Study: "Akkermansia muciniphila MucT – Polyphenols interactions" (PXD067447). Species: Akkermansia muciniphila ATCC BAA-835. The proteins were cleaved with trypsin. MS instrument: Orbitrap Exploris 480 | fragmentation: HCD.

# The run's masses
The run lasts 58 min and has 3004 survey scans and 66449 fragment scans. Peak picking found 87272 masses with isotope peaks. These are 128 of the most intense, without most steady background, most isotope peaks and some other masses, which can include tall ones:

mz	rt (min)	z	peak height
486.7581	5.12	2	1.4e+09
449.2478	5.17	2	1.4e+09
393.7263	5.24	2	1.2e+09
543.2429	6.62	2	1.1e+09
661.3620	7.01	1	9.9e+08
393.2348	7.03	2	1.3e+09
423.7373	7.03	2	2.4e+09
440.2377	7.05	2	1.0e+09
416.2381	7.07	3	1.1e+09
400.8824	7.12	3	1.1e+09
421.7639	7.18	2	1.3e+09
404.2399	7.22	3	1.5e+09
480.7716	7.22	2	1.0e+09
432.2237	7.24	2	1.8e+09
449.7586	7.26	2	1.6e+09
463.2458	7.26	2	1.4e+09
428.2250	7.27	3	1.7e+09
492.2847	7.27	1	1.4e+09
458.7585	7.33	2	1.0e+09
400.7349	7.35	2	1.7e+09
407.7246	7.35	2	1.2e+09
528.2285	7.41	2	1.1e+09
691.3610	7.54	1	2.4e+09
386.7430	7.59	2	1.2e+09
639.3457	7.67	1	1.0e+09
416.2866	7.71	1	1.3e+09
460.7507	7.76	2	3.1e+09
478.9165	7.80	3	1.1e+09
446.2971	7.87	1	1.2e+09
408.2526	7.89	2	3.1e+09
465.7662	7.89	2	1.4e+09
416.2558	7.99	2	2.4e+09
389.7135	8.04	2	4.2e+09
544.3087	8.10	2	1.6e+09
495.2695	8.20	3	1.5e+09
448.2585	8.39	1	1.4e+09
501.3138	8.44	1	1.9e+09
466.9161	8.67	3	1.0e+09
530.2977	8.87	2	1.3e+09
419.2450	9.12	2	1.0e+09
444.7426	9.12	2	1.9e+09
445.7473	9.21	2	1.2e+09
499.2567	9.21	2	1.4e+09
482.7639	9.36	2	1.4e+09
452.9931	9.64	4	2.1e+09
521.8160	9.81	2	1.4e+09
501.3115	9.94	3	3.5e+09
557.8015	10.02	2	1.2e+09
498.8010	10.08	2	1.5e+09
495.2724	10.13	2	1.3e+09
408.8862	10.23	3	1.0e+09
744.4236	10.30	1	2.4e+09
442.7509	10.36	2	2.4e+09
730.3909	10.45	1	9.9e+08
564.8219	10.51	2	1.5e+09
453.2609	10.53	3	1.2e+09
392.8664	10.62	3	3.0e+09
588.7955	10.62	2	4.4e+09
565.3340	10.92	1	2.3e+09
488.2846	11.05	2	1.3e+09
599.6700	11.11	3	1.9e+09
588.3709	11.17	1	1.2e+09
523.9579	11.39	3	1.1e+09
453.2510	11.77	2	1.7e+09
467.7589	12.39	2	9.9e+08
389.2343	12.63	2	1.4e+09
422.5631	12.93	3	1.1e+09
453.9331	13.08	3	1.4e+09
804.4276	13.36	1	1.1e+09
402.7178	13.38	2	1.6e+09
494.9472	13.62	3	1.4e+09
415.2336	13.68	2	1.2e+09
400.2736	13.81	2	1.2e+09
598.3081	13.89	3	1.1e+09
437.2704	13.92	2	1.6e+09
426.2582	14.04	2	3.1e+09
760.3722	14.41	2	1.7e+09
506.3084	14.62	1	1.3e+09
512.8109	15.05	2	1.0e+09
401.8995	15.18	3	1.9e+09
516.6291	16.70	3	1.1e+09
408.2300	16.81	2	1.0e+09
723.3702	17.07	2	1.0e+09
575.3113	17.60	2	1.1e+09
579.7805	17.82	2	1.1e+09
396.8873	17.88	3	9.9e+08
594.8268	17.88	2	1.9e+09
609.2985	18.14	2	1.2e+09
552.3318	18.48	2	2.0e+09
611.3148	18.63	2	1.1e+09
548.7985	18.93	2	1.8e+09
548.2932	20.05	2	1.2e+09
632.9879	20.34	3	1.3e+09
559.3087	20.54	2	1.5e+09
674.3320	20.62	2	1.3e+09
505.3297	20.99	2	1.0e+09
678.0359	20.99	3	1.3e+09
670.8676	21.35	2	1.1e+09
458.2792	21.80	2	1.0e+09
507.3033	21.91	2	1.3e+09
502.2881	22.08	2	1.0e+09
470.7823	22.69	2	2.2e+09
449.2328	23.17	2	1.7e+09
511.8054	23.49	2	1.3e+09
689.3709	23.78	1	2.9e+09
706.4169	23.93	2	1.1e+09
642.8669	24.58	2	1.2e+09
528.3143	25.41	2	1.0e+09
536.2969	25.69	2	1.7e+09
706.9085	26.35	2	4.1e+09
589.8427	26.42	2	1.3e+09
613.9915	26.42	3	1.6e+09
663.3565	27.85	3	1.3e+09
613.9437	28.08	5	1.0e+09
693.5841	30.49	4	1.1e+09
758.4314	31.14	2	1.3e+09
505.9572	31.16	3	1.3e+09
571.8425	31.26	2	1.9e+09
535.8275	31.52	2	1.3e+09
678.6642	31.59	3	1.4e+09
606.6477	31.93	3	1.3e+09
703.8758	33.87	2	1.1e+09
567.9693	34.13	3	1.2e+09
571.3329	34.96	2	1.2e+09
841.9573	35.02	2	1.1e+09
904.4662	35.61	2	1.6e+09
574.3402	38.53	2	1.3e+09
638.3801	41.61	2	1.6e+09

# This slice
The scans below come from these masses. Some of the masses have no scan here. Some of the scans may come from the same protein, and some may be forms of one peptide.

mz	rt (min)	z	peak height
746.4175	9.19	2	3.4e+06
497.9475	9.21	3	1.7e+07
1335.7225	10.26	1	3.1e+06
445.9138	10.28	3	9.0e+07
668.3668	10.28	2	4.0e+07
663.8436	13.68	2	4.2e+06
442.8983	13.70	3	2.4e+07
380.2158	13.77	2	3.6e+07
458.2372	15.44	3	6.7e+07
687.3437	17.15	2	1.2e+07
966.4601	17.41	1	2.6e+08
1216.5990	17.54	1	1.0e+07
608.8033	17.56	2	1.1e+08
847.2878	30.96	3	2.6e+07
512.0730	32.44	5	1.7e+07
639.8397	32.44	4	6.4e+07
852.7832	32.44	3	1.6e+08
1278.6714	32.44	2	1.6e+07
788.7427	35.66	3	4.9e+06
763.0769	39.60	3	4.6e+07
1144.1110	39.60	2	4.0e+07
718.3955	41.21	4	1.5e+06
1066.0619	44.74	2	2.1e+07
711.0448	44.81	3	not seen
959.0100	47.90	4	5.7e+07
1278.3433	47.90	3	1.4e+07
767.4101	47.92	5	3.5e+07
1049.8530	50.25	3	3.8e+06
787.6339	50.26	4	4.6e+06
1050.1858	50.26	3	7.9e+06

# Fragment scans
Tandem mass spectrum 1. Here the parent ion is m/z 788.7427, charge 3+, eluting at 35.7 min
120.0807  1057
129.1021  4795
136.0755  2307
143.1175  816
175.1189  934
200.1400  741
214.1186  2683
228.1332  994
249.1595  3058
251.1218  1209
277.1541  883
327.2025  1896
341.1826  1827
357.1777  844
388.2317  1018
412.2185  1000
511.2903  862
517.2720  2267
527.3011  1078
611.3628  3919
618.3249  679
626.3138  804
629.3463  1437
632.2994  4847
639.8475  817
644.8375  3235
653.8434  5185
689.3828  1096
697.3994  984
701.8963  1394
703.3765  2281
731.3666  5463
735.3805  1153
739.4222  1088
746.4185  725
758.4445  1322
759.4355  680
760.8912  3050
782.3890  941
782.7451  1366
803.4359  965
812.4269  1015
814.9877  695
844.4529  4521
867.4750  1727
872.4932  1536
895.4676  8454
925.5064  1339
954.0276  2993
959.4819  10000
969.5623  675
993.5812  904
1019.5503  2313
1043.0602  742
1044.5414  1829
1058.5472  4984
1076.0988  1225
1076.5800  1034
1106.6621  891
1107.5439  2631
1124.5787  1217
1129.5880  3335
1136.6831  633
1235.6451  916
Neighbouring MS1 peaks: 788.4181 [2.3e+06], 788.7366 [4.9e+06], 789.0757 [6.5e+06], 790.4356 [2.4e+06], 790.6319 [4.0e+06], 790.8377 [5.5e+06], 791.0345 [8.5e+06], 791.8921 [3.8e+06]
Fragment ions: 175.12 [y1]; 388.23 [y4]; 517.27 [y5]; 632.30 [y6]; 731.37 [y7]; 844.45 [y8]; 959.48 [y9]; 1058.55 [y10]; 1129.59 [y11]; 629.35 [y12(2+)]; 735.38 [y14(2+)]; 1044.54 [y19(2+)]; 277.15 [b2]; 782.39 [b6]; 895.47 [b7]; 1107.54 [b9]; 1235.65 [b10]; 618.32 [b10(2+)]; 653.84 [b11(2+)]; 703.38 [b12(2+)]; 760.89 [b13(2+)]; 357.18 [y7-H2O(2+)]; 644.84 [b11-H2O(2+)]; 249.16 [a2]; 867.48 [a7]; 782.75 [prec-H2O(3+)]; 200.14 [KA internal]; 214.12 [AAA internal]; 341.18 [PDK internal]; 412.22 [PDKA internal]; 511.29 [PDKAV internal]; 626.31 [PDKAVD internal]; 120.08 [imm(F)]; 136.08 [imm(Y)]
Peptide: YISDRFLPDKAVDLVDEAAAR, probability 99%

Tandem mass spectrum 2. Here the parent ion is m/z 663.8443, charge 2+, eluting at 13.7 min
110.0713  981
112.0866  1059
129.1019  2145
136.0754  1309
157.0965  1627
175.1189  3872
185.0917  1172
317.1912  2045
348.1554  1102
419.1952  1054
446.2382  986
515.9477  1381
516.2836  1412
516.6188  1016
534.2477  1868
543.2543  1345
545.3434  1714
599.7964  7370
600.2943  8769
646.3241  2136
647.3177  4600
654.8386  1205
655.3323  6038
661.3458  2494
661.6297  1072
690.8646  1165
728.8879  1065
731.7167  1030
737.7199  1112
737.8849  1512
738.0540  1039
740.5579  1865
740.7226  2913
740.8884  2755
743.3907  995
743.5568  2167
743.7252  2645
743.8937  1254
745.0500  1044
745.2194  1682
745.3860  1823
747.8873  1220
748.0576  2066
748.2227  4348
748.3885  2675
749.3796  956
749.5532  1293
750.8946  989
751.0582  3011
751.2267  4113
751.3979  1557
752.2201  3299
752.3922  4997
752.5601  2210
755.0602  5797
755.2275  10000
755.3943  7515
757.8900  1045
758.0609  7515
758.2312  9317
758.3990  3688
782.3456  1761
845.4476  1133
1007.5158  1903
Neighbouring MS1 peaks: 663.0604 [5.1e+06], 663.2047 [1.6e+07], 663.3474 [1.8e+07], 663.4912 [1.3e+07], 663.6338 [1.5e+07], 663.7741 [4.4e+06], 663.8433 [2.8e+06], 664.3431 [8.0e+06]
Fragment ions: 545.34 [y4]; 1007.52 [y8]; 782.35 [b6]; 534.25 [b8(2+)]; 129.10 [y1-H2O]; 654.84 [prec-H2O(2+)]; 655.33 [prec-NH3(2+)]; 112.09 [imm(R-NH3)]; 136.08 [imm(Y)]
Peptide: YRGEFEERLK, probability 90%

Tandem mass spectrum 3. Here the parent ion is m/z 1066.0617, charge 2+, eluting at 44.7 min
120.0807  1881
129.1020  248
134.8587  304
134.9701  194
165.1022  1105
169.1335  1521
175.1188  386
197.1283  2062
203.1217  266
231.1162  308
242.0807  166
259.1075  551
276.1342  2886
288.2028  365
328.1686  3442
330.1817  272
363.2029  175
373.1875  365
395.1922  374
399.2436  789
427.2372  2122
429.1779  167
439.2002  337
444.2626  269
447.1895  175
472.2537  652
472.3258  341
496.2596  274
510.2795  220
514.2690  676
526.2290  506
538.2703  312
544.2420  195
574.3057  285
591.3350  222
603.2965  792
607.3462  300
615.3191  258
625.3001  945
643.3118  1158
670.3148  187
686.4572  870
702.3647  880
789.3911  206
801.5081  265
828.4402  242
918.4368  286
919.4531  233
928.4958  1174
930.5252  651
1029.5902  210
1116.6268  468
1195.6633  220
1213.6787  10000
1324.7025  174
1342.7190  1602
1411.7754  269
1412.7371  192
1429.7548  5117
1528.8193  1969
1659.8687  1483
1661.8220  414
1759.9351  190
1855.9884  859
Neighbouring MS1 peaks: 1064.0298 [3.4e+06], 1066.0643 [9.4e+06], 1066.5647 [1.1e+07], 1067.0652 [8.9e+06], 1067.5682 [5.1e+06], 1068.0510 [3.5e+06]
Fragment ions: 175.12 [y1]; 288.20 [y2]; 472.33 [y4]; 686.46 [y6]; 930.53 [y8]; 1029.59 [y9]; 1116.63 [y10]; 1213.68 [y11]; 607.35 [y11(2+)]; 1342.72 [y12]; 1429.75 [y13]; 1528.82 [y14]; 1659.87 [y15]; 1855.99 [y17]; 928.50 [y17(2+)]; 276.13 [b2]; 373.19 [b3]; 472.25 [b4]; 603.30 [b5]; 702.36 [b6]; 789.39 [b7]; 918.44 [b8]; 1195.66 [y11-H2O]; 1324.70 [y12-H2O]; 1412.74 [y13-NH3]; 259.11 [b2-NH3]; 444.26 [a4]; 169.13 [PV-CO internal]; 197.13 [PV internal]; 203.12 [VM-CO internal]; 231.12 [VM internal]; 328.17 [PVM internal]; 330.18 [VMV internal]; 427.24 [PVMV internal]; 447.19 [MVSE internal]; 514.27 [PVMVS internal]; 643.31 [PVMVSE internal]; 120.08 [imm(F)]
Peptide: FQPVMVSEPSVEDTIAILR, probability 99%

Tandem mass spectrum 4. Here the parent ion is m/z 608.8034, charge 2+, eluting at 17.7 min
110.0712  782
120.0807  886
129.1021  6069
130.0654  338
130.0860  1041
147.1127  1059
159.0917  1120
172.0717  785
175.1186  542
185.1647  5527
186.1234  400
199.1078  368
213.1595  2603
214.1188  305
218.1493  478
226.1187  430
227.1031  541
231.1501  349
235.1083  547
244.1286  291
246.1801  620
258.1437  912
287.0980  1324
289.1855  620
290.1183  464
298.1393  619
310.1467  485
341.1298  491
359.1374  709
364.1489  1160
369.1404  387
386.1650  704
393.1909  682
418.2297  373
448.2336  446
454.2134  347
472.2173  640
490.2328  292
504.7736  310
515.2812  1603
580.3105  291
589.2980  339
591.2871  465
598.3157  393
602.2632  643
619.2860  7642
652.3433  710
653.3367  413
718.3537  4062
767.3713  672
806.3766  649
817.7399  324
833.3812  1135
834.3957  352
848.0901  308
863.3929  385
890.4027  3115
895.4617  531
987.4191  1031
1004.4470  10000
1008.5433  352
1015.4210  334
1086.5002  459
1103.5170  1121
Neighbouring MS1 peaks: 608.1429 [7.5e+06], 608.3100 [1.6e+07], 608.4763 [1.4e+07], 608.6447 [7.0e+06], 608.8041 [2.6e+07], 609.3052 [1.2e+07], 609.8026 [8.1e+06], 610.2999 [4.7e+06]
Fragment ions: 175.12 [y1]; 393.19 [y3]; 619.29 [y5]; 310.15 [y5(2+)]; 718.35 [y6]; 833.38 [y7]; 890.40 [y8]; 1004.45 [y9]; 1103.52 [y10]; 213.16 [b2]; 598.32 [b6]; 602.26 [y5-NH3]; 987.42 [y9-NH3]; 580.31 [b6-H2O]; 185.16 [a2]; 172.07 [NG internal]; 186.12 [VN-CO internal]; 199.11 [PE-CO internal]; 214.12 [VN internal]; 227.10 [PE internal]; 287.10 [NGD internal]; 386.17 [VNGD internal]
Peptide: IVNGDVPESMR, probability 99%

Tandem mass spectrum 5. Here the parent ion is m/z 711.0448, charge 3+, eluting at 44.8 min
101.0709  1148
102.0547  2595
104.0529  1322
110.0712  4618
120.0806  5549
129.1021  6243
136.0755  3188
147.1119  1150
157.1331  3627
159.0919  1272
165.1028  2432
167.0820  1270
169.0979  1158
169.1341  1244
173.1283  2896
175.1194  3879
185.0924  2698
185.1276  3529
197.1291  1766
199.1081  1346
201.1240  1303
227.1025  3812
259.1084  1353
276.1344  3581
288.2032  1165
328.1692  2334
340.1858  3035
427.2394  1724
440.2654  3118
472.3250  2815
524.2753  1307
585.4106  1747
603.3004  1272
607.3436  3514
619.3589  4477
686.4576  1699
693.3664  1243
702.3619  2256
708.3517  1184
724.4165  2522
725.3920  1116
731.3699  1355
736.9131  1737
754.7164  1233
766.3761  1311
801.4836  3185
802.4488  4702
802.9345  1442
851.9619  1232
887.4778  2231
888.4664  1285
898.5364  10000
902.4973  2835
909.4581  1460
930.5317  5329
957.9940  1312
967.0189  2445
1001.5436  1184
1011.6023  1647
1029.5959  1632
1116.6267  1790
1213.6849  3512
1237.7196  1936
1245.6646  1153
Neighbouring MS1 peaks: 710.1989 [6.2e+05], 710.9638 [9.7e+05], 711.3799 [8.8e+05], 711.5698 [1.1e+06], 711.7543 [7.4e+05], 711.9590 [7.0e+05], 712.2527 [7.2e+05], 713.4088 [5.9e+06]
Same neutral mass as scan 3, in a different charge state and at about the same time. The peaks in common include scan 3's y2, y4, y6, y8, y9, y10, y11 and y11(2+).
Fragment ions: 175.12 [y1]; 288.20 [y2]; 472.33 [y4]; 585.41 [y5]; 686.46 [y6]; 801.48 [y7]; 930.53 [y8]; 1029.60 [y9]; 1116.63 [y10]; 1213.68 [y11]; 607.34 [y11(2+)]; 276.13 [b2]; 603.30 [b5]; 702.36 [b6]; 259.11 [b2-NH3]; 328.17 [PVM internal]; 427.24 [PVMV internal]; 101.07 [imm(Q)]; 102.05 [imm(E)]; 104.05 [imm(M)]; 120.08 [imm(F)]
Peptide: FQPVMVSEPSVEDTIAILR, probability 99%

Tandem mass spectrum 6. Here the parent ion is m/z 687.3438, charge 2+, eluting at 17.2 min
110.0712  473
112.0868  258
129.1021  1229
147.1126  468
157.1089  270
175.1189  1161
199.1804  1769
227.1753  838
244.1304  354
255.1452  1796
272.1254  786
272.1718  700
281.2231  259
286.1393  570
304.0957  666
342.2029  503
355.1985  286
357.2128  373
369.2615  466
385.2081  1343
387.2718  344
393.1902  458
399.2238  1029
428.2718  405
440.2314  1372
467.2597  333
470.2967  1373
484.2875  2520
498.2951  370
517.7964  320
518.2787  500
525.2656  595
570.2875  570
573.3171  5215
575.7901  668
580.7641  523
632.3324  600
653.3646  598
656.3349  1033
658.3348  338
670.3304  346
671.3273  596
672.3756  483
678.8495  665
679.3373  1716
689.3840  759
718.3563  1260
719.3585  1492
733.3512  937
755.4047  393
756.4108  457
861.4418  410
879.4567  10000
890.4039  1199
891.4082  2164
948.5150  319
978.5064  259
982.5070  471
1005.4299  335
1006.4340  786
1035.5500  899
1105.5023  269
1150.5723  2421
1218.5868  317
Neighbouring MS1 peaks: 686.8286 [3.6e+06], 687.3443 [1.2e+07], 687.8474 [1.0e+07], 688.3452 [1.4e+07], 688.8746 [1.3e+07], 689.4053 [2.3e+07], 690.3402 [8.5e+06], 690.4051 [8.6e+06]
Compared with scan 4, this peptide measures about 157.08 Da heavier. The peaks in common include that scan's y1, y3, y6 and y8. Moved by the same mass: that scan's b6 to 755.40 (b7 here).
Fragment ions: 175.12 [y1]; 393.19 [y3]; 718.36 [y6]; 890.40 [y8]; 1005.43 [y9]; 369.26 [b3]; 484.29 [b4]; 656.33 [b6]; 755.40 [b7]; 157.11 [y1-H2O]; 467.26 [b4-NH3]; 112.09 [imm(R-NH3)]
Peptide: RIVN(+0.98)GDVPESMR, probability 75%

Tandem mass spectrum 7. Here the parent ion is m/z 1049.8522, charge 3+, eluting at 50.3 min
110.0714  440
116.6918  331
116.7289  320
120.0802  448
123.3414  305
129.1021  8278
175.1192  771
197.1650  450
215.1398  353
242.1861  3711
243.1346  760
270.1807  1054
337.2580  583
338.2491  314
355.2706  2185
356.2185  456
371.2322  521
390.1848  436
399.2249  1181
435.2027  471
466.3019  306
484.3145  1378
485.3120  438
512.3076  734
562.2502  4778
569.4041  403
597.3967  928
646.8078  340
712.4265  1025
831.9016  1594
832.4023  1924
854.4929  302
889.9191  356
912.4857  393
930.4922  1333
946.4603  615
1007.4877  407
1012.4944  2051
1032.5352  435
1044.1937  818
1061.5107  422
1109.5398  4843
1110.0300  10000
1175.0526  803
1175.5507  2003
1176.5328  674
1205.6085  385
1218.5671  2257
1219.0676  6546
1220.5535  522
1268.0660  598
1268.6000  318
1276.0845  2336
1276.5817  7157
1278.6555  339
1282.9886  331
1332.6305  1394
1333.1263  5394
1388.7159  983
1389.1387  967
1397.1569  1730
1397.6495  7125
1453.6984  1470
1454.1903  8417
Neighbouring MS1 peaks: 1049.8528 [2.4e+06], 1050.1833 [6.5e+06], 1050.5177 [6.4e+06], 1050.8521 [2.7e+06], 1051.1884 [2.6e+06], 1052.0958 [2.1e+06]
Fragment ions: 175.12 [y1]; 435.20 [y3]; 646.81 [y10(2+)]; 831.90 [y13(2+)]; 1109.54 [y18(2+)]; 1175.05 [y19(2+)]; 1218.57 [y20(2+)]; 1276.08 [y21(2+)]; 1332.63 [y22(2+)]; 1397.16 [y23(2+)]; 1453.70 [y24(2+)]; 242.19 [b2]; 355.27 [b3]; 484.31 [b4]; 597.40 [b5]; 712.43 [b6]; 930.49 [b8]; 337.26 [b3-H2O]; 338.25 [b3-NH3]; 466.30 [b4-H2O]; 912.49 [b8-H2O]; 569.40 [a5]; 1044.19 [prec-NH3(3+)]; 356.22 [IEL internal]; 371.23 [KIE internal]; 832.40 [y13(2+) isotope]; 1175.55 [y19(2+) isotope]
Peptide: LKIELDSMPTEIDQIEREAMQLEMER, probability 90%

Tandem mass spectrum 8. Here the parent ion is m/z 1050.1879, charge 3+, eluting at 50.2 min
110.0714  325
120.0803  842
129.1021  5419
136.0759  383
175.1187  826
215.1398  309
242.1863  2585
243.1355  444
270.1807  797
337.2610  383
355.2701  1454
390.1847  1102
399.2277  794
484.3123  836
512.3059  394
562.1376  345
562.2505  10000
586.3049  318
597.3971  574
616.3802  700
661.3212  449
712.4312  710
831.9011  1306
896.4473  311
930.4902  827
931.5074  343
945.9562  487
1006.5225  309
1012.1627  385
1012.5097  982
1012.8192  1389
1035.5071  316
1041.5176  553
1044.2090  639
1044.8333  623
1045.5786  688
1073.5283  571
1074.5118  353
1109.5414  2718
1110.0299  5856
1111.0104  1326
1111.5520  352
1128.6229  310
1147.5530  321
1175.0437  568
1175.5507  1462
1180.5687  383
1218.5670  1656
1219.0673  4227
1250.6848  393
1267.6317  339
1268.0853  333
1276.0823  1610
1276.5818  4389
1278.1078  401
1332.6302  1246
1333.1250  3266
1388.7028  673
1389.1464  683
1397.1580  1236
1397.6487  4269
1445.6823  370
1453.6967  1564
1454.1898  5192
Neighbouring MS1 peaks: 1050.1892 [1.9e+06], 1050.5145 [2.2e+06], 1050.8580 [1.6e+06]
Fragment ions: 175.12 [y1]; 831.90 [y13(2+)]; 945.96 [y15(2+)]; 1109.54 [y18(2+)]; 1175.04 [y19(2+)]; 1218.57 [y20(2+)]; 1276.08 [y21(2+)]; 1332.63 [y22(2+)]; 1397.16 [y23(2+)]; 1453.70 [y24(2+)]; 1012.16 [y25(3+)]; 242.19 [b2]; 355.27 [b3]; 484.31 [b4]; 597.40 [b5]; 712.43 [b6]; 930.49 [b8]; 1006.52 [b17(2+)]; 337.26 [b3-H2O]; 1175.55 [y19(2+) isotope]; 1219.07 [y20(2+) isotope]; 1276.58 [y21(2+) isotope]; 1333.13 [y22(2+) isotope]; 1397.65 [y23(2+) isotope]; 1454.19 [y24(2+) isotope]
Peptide: LKIELDSMPTEIDQIEREAMQLEMER isolated at M+1, probability 90%

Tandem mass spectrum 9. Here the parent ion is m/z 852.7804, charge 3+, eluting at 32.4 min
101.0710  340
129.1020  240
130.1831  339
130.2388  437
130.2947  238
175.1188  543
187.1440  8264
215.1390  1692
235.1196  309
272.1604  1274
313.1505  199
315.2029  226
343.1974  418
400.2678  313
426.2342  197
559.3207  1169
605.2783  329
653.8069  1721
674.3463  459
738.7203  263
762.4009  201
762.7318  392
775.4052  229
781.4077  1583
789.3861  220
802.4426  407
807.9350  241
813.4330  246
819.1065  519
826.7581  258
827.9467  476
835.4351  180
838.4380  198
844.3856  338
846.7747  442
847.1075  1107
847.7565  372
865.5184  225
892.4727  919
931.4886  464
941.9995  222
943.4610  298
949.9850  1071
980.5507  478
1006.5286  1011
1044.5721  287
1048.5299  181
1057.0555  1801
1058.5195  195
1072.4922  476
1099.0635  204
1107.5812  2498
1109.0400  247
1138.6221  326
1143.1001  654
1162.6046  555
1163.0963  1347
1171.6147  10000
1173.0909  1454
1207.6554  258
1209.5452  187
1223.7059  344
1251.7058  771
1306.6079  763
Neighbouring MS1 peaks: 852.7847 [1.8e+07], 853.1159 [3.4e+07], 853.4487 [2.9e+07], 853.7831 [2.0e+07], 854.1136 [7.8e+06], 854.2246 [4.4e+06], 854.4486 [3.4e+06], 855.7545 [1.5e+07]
Fragment ions: 175.12 [y1]; 559.32 [y5]; 674.35 [y6]; 802.44 [y7]; 931.49 [y8]; 1044.57 [y9]; 827.95 [y13(2+)]; 892.47 [y14(2+)]; 949.99 [y15(2+)]; 1006.53 [y16(2+)]; 1057.06 [y17(2+)]; 1107.58 [y18(2+)]; 1143.10 [y19(2+)]; 762.40 [y19(3+)]; 1171.61 [y20(2+)]; 781.41 [y20(3+)]; 819.11 [y21(3+)]; 215.14 [b2]; 272.16 [b3]; 343.20 [b4]; 813.43 [b14(2+)]; 942.00 [b16(2+)]; 1048.53 [y17-NH3(2+)]; 1099.06 [y18-NH3(2+)]; 1162.60 [y20-H2O(2+)]; 1163.10 [y20-NH3(2+)]; 426.23 [b5-H2O]; 187.14 [a2]; 315.20 [a4]; 846.77 [prec-H2O(3+)]; 847.11 [prec-NH3(3+)]; 762.73 [y19(3+) isotope]
Peptide: TIGATTLDEYRKYIEKDAALER, probability 99%

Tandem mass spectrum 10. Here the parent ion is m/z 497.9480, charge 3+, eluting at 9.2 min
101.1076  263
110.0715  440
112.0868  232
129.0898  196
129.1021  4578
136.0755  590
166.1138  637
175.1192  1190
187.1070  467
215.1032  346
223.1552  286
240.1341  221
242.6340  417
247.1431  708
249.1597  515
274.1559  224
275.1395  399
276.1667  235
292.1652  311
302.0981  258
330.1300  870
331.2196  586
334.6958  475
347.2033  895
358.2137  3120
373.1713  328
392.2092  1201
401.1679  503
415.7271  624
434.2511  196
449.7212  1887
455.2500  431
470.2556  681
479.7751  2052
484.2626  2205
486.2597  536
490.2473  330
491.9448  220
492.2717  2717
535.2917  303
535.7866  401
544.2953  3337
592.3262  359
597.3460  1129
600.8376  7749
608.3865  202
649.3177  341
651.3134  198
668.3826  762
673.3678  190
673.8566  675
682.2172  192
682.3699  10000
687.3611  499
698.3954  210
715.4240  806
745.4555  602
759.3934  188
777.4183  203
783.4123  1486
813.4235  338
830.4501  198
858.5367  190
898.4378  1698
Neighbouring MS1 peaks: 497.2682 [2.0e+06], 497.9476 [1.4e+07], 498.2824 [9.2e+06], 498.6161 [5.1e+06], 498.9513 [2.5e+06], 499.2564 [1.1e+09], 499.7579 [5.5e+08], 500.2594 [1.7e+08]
Fragment ions: 175.12 [y1]; 331.22 [y2]; 166.11 [y2(2+)]; 715.42 [y6]; 358.21 [y6(2+)]; 830.45 [y7]; 415.73 [y7(2+)]; 479.78 [y8(2+)]; 544.30 [y9(2+)]; 600.84 [y10(2+)]; 682.37 [y11(2+)]; 455.25 [y11(3+)]; 292.17 [b2]; 777.42 [b6]; 698.40 [y6-NH3]; 813.42 [y7-NH3]; 535.29 [y9-H2O(2+)]; 535.79 [y9-NH3(2+)]; 592.33 [y10-NH3(2+)]; 673.37 [y11-H2O(2+)]; 673.86 [y11-NH3(2+)]; 274.16 [b2-H2O]; 275.14 [b2-NH3]; 101.11 [a1]; 491.94 [prec-H2O(3+)]; 492.27 [prec-NH3(3+)]; 373.17 [EKD internal]; 112.09 [imm(R-NH3)]; 136.08 [imm(Y)]
Peptide: KYIEKDAALERR, probability 99%

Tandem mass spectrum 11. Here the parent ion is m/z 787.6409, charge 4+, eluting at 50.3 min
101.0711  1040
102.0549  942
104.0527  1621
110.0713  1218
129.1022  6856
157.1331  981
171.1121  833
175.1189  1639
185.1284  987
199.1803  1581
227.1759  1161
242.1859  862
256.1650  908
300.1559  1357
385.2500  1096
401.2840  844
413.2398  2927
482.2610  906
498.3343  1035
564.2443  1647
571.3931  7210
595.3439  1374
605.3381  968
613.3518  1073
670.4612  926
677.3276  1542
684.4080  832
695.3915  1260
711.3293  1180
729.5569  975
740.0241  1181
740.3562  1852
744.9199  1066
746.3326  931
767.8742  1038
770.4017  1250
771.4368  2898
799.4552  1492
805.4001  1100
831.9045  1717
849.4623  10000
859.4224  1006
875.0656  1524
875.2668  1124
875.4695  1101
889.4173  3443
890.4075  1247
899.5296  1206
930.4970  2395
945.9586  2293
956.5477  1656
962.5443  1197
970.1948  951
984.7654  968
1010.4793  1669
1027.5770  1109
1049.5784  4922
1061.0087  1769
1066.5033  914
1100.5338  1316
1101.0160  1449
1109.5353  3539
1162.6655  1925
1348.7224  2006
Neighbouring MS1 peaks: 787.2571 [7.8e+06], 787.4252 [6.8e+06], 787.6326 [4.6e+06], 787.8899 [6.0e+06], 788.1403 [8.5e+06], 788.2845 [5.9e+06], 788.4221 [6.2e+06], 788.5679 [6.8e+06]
Same neutral mass as scan 7, in a different charge state and at about the same time. The peaks in common include scan 7's b2, b8, y1, y13(2+) and y18(2+).
Fragment ions: 175.12 [y1]; 564.24 [y4]; 677.33 [y5]; 805.40 [y6]; 711.33 [y11(2+)]; 767.87 [y12(2+)]; 831.90 [y13(2+)]; 889.42 [y14(2+)]; 945.96 [y15(2+)]; 1010.48 [y16(2+)]; 1061.01 [y17(2+)]; 1109.54 [y18(2+)]; 740.02 [y18(3+)]; 242.19 [b2]; 799.46 [b7]; 930.50 [b8]; 1100.53 [y18-H2O(2+)]; 1101.02 [y18-NH3(2+)]; 695.39 [b6-NH3]; 101.07 [imm(Q)]; 102.05 [imm(E)]; 104.05 [imm(M)]; 740.36 [y18(3+) isotope]
Peptide: LKIELDSMPTEIDQIEREAMQLEMER, probability 99%

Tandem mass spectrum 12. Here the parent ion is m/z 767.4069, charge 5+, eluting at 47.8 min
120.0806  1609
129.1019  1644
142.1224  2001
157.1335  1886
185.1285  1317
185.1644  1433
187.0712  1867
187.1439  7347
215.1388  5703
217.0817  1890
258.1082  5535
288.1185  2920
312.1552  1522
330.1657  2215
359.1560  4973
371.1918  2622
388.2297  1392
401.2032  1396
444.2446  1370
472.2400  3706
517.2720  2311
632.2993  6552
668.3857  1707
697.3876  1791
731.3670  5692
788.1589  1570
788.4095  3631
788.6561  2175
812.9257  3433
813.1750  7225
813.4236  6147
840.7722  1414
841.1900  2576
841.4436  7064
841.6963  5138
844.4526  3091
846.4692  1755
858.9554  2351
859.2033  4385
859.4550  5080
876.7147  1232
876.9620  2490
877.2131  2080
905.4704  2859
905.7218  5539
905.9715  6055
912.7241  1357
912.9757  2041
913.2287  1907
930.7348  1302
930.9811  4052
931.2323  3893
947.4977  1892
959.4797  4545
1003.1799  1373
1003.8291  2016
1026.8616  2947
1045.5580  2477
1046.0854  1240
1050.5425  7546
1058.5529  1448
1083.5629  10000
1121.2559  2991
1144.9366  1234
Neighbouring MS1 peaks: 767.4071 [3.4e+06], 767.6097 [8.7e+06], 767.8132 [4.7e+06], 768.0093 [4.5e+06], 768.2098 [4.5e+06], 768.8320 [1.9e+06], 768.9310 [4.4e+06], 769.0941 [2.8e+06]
Compared with scan 1, this peptide measures about 1468.79 Da heavier. Recurring here: that scan's y4, y5, y6, y7, y8, y9 and y10.
Fragment ions: 388.23 [y4]; 517.27 [y5]; 632.30 [y6]; 731.37 [y7]; 844.45 [y8]; 959.48 [y9]; 1058.55 [y10]; 840.77 [y22(3+)]; 1003.18 [y27(3+)]; 1026.86 [y28(3+)]; 1050.54 [y29(3+)]; 1083.56 [y30(3+)]; 1121.26 [y31(3+)]; 1144.94 [y32(3+)]; 215.14 [b2]; 330.17 [b3]; 401.20 [b4]; 472.24 [b5]; 859.46 [b24(3+)]; 312.16 [b3-H2O]; 187.14 [a2]; 444.24 [a5]; 258.11 [DAA internal]; 288.12 [TDA internal]; 359.16 [TDAA internal]; 371.19 [DAAI internal]; 120.08 [imm(F)]
Peptide: ITDAAIVAAATLSDRYISDRFLPDKAVDLVDEAAAR, probability 90%

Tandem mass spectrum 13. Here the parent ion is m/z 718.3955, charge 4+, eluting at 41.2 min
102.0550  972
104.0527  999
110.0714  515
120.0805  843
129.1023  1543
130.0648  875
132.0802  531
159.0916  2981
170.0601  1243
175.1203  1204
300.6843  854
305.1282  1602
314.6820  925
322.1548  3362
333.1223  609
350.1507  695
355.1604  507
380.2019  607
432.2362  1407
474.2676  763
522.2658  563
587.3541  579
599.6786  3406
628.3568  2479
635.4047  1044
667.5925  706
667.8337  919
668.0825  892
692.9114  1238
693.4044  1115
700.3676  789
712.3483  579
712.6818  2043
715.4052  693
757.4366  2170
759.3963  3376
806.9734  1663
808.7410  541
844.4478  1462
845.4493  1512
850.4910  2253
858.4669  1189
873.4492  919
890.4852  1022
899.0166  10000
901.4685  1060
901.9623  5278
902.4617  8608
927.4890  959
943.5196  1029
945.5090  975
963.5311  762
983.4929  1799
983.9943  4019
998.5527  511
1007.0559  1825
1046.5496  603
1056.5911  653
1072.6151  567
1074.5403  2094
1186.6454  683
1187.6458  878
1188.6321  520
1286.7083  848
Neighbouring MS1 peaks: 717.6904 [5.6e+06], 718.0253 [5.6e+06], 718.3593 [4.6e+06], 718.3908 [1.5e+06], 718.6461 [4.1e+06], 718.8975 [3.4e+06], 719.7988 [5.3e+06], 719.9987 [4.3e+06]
Fragment ions: 175.12 [y1]; 635.40 [y11(2+)]; 692.91 [y12(2+)]; 757.44 [y13(2+)]; 806.97 [y14(2+)]; 850.49 [y15(2+)]; 899.02 [y16(2+)]; 599.68 [y16(3+)]; 963.53 [y17(2+)]; 1007.06 [y18(2+)]; 1056.59 [y19(2+)]; 432.24 [b3]; 628.36 [b5]; 314.68 [b5(2+)]; 759.40 [b6]; 380.20 [b6(2+)]; 858.47 [b7]; 945.51 [b8]; 1074.54 [b9]; 927.49 [b8-H2O]; 1046.55 [a9]; 102.06 [imm(E)]; 104.05 [imm(M)]; 120.08 [imm(F)]
Peptide: RFQPVMVSEPSVEDTIAILRGLKER, probability 99%

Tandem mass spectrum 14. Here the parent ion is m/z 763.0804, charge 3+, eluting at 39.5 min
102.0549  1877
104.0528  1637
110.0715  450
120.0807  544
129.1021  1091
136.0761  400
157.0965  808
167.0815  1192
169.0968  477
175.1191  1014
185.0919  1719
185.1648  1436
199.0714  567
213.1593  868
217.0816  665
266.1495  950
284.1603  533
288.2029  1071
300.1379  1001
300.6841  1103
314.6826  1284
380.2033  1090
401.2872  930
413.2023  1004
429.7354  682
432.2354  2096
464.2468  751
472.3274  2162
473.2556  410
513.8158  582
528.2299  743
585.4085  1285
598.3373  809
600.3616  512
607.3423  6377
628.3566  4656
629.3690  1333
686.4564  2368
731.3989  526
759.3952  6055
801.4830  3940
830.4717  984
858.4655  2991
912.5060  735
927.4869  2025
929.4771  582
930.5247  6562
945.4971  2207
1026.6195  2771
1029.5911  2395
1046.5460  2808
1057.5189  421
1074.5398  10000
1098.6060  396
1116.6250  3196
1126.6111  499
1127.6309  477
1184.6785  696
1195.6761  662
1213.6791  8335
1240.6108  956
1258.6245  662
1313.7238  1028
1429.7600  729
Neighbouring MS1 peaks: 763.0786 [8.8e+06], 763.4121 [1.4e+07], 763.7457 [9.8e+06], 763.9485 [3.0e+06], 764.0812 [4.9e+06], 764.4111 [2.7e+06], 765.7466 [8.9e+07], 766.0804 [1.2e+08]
Against scan 5, this peptide measures about 156.11 Da heavier. Shared peaks include scan 5's y5, y6, y7, y8, y9, y10, y11 and y11(2+). Shifted by that mass: that scan's b2 to 432.24 (b3 here), b5 to 759.40 (b6 here), b6 to 858.47 (b7 here).
Fragment ions: 175.12 [y1]; 288.20 [y2]; 401.29 [y3]; 472.33 [y4]; 585.41 [y5]; 686.46 [y6]; 801.48 [y7]; 930.52 [y8]; 1029.59 [y9]; 1116.63 [y10]; 1213.68 [y11]; 607.34 [y11(2+)]; 1429.76 [y13]; 432.24 [b3]; 628.36 [b5]; 314.68 [b5(2+)]; 759.40 [b6]; 380.20 [b6(2+)]; 858.47 [b7]; 429.74 [b7(2+)]; 945.50 [b8]; 473.26 [b8(2+)]; 1074.54 [b9]; 1258.62 [b11]; 1098.61 [y10-H2O]; 1195.68 [y11-H2O]; 598.34 [y11-H2O(2+)]; 927.49 [b8-H2O]; 464.25 [b8-H2O(2+)]; 1057.52 [b9-NH3]; 1240.61 [b11-H2O]; 600.36 [a5]; 731.40 [a6]; 830.47 [a7]; 1046.55 [a9]; 157.10 [PS-CO internal]; 167.08 [PS-H2O internal]; 185.09 [PS internal]; 199.07 [SE-H2O internal]; 217.08 [SE internal]; 266.15 [PSV-H2O internal]; 284.16 [PSV internal]; 413.20 [VSEP internal]; 528.23 [PSVED internal]; 102.05 [imm(E)]; 104.05 [imm(M)]; 120.08 [imm(F)]
Peptide: RFQPVMVSEPSVEDTIAILR, probability 90%

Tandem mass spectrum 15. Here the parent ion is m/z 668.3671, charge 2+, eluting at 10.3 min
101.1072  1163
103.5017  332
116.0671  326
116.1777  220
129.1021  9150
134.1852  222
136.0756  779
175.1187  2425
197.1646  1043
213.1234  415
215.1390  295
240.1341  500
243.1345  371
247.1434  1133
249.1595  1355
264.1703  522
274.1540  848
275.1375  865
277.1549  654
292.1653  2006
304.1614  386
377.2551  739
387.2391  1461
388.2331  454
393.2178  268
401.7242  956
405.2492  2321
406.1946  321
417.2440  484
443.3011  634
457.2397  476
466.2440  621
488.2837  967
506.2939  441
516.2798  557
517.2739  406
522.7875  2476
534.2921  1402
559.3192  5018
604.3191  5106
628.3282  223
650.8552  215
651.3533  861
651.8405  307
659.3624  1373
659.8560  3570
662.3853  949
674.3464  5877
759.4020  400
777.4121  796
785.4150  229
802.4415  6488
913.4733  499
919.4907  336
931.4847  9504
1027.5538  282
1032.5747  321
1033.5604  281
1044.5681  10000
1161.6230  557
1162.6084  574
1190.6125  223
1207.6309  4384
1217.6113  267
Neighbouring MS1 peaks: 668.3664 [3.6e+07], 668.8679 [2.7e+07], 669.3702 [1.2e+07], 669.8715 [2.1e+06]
Against scan 10, the neutral mass is about 156.10 Da lighter. The peaks in common include that scan's b2, b6 and y1. Shifted by that mass, divided by the ion's charge: that scan's y6 to 559.32 (y5 here), y7 to 674.35 (y6 here), y8(2+) to 401.72 (y7(2+) here), y9(2+) to 466.24 (y8(2+) here), y10(2+) to 522.79 (y9(2+) here).
Fragment ions: 175.12 [y1]; 304.16 [y2]; 417.24 [y3]; 488.28 [y4]; 559.32 [y5]; 674.35 [y6]; 802.44 [y7]; 401.72 [y7(2+)]; 931.48 [y8]; 466.24 [y8(2+)]; 1044.57 [y9]; 522.79 [y9(2+)]; 1207.63 [y10]; 604.32 [y10(2+)]; 292.17 [b2]; 405.25 [b3]; 534.29 [b4]; 662.39 [b5]; 777.41 [b6]; 919.49 [b8]; 1032.57 [b9]; 1161.62 [b10]; 785.42 [y7-NH3]; 913.47 [y8-H2O]; 457.24 [y8-H2O(2+)]; 1190.61 [y10-NH3]; 274.15 [b2-H2O]; 275.14 [b2-NH3]; 387.24 [b3-H2O]; 516.28 [b4-H2O]; 759.40 [b6-H2O]; 101.11 [a1]; 264.17 [a2]; 377.26 [a3]; 506.29 [a4]; 659.36 [prec-H2O(2+)]; 659.86 [prec-NH3(2+)]; 215.14 [IE-CO internal]; 243.13 [IE internal]; 249.16 [YI-CO internal]; 277.15 [YI internal]; 406.19 [YIE internal]; 136.08 [imm(Y)]
Peptide: KYIEKDAALER, probability 99%

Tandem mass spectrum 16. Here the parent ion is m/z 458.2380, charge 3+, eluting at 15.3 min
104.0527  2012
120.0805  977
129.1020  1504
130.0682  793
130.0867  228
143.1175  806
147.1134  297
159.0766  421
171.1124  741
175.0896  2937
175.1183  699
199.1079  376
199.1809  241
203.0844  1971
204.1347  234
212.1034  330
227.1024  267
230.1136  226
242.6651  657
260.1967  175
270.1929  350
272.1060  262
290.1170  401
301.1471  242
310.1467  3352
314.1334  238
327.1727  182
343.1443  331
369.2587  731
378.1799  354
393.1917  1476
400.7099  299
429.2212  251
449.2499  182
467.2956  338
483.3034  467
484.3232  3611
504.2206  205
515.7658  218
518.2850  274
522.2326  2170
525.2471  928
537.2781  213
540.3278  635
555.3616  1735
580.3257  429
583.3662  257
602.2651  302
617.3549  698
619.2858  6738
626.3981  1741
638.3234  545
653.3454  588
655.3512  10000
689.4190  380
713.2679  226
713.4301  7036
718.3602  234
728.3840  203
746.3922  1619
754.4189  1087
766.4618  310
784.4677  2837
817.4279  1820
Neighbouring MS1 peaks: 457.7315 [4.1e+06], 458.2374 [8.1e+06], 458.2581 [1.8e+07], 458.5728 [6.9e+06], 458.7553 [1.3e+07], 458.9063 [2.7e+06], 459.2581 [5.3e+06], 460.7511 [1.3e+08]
Compared with scan 4, the neutral mass is about 156.10 Da heavier. The peaks in common include that scan's y1, y3, y5, y5(2+) and y6. Moved by the same mass: scan 4's b2 to 369.26 (b3 here), b6 to 754.42 (b7 here).
Fragment ions: 175.12 [y1]; 393.19 [y3]; 522.23 [y4]; 619.29 [y5]; 310.15 [y5(2+)]; 718.36 [y6]; 270.19 [b2]; 369.26 [b3]; 483.30 [b4]; 540.33 [b5]; 655.35 [b6]; 754.42 [b7]; 504.22 [y4-H2O]; 602.27 [y5-NH3]; 638.32 [b6-NH3]; 199.11 [PE-CO internal]; 227.10 [PE internal]; 314.13 [PES internal]; 104.05 [imm(M)]
Peptide: RIVNGDVPESMR, probability 99%
Likely co-fragmented peptide: MASAAPVIR (2+, m/z 458.26): 203.08 [b2]; 290.12 [b3]; 484.32 [y4]; 555.36 [y5]; 626.40 [y6]; 713.43 [y7]; 784.47 [y8]

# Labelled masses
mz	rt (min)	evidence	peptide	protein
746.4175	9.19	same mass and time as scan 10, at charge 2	KYIEKDAALERR	clpB
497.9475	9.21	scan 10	KYIEKDAALERR	clpB
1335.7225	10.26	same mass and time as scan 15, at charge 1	KYIEKDAALER	clpB
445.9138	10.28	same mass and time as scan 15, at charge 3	KYIEKDAALER	clpB
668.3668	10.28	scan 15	KYIEKDAALER	clpB
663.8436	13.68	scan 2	YRGEFEERLK	clpB
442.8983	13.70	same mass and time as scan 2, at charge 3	YRGEFEERLK	clpB
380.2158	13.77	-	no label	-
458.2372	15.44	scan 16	RIVNGDVPESMR	clpB
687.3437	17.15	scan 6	RIVN(+0.98)GDVPESMR (uncertain)	clpB, if the peptide is right
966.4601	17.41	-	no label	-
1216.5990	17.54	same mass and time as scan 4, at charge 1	IVNGDVPESMR	clpB
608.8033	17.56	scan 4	IVNGDVPESMR	clpB
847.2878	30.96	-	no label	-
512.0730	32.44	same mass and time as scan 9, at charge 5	TIGATTLDEYRKYIEKDAALER	clpB
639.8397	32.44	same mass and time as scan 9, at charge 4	TIGATTLDEYRKYIEKDAALER	clpB
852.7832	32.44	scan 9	TIGATTLDEYRKYIEKDAALER	clpB
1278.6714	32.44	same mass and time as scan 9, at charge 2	TIGATTLDEYRKYIEKDAALER	clpB
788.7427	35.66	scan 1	YISDRFLPDKAVDLVDEAAAR	clpB
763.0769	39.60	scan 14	RFQPVMVSEPSVEDTIAILR	clpB
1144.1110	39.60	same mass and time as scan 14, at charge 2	RFQPVMVSEPSVEDTIAILR	clpB
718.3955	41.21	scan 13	RFQPVMVSEPSVEDTIAILRGLKER	clpB
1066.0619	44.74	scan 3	FQPVMVSEPSVEDTIAILR	clpB
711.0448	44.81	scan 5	FQPVMVSEPSVEDTIAILR	clpB
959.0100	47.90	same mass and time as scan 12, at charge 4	ITDAAIVAAATLSDRYISDRFLPDKAVDLVDEAAAR	clpB
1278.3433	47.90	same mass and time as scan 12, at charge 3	ITDAAIVAAATLSDRYISDRFLPDKAVDLVDEAAAR	clpB
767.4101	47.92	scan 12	ITDAAIVAAATLSDRYISDRFLPDKAVDLVDEAAAR	clpB
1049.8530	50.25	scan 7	LKIELDSMPTEIDQIEREAMQLEMER	clpB
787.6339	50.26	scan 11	LKIELDSMPTEIDQIEREAMQLEMER	clpB
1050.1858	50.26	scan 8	LKIELDSMPTEIDQIEREAMQLEMER isolated at M+1	clpB

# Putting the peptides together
- Scans 1, 2, 3, 4, 5, 7, 8, 9, 10, 11, 12, 13, 14, 15 and 16: 12 peptides of Chaperone protein ClpB (clpB, B2UQD4). These scans cover residues 221-232, 250-259, 309-355 and 364-425 of its 860 residues. Scan 6 may belong here too.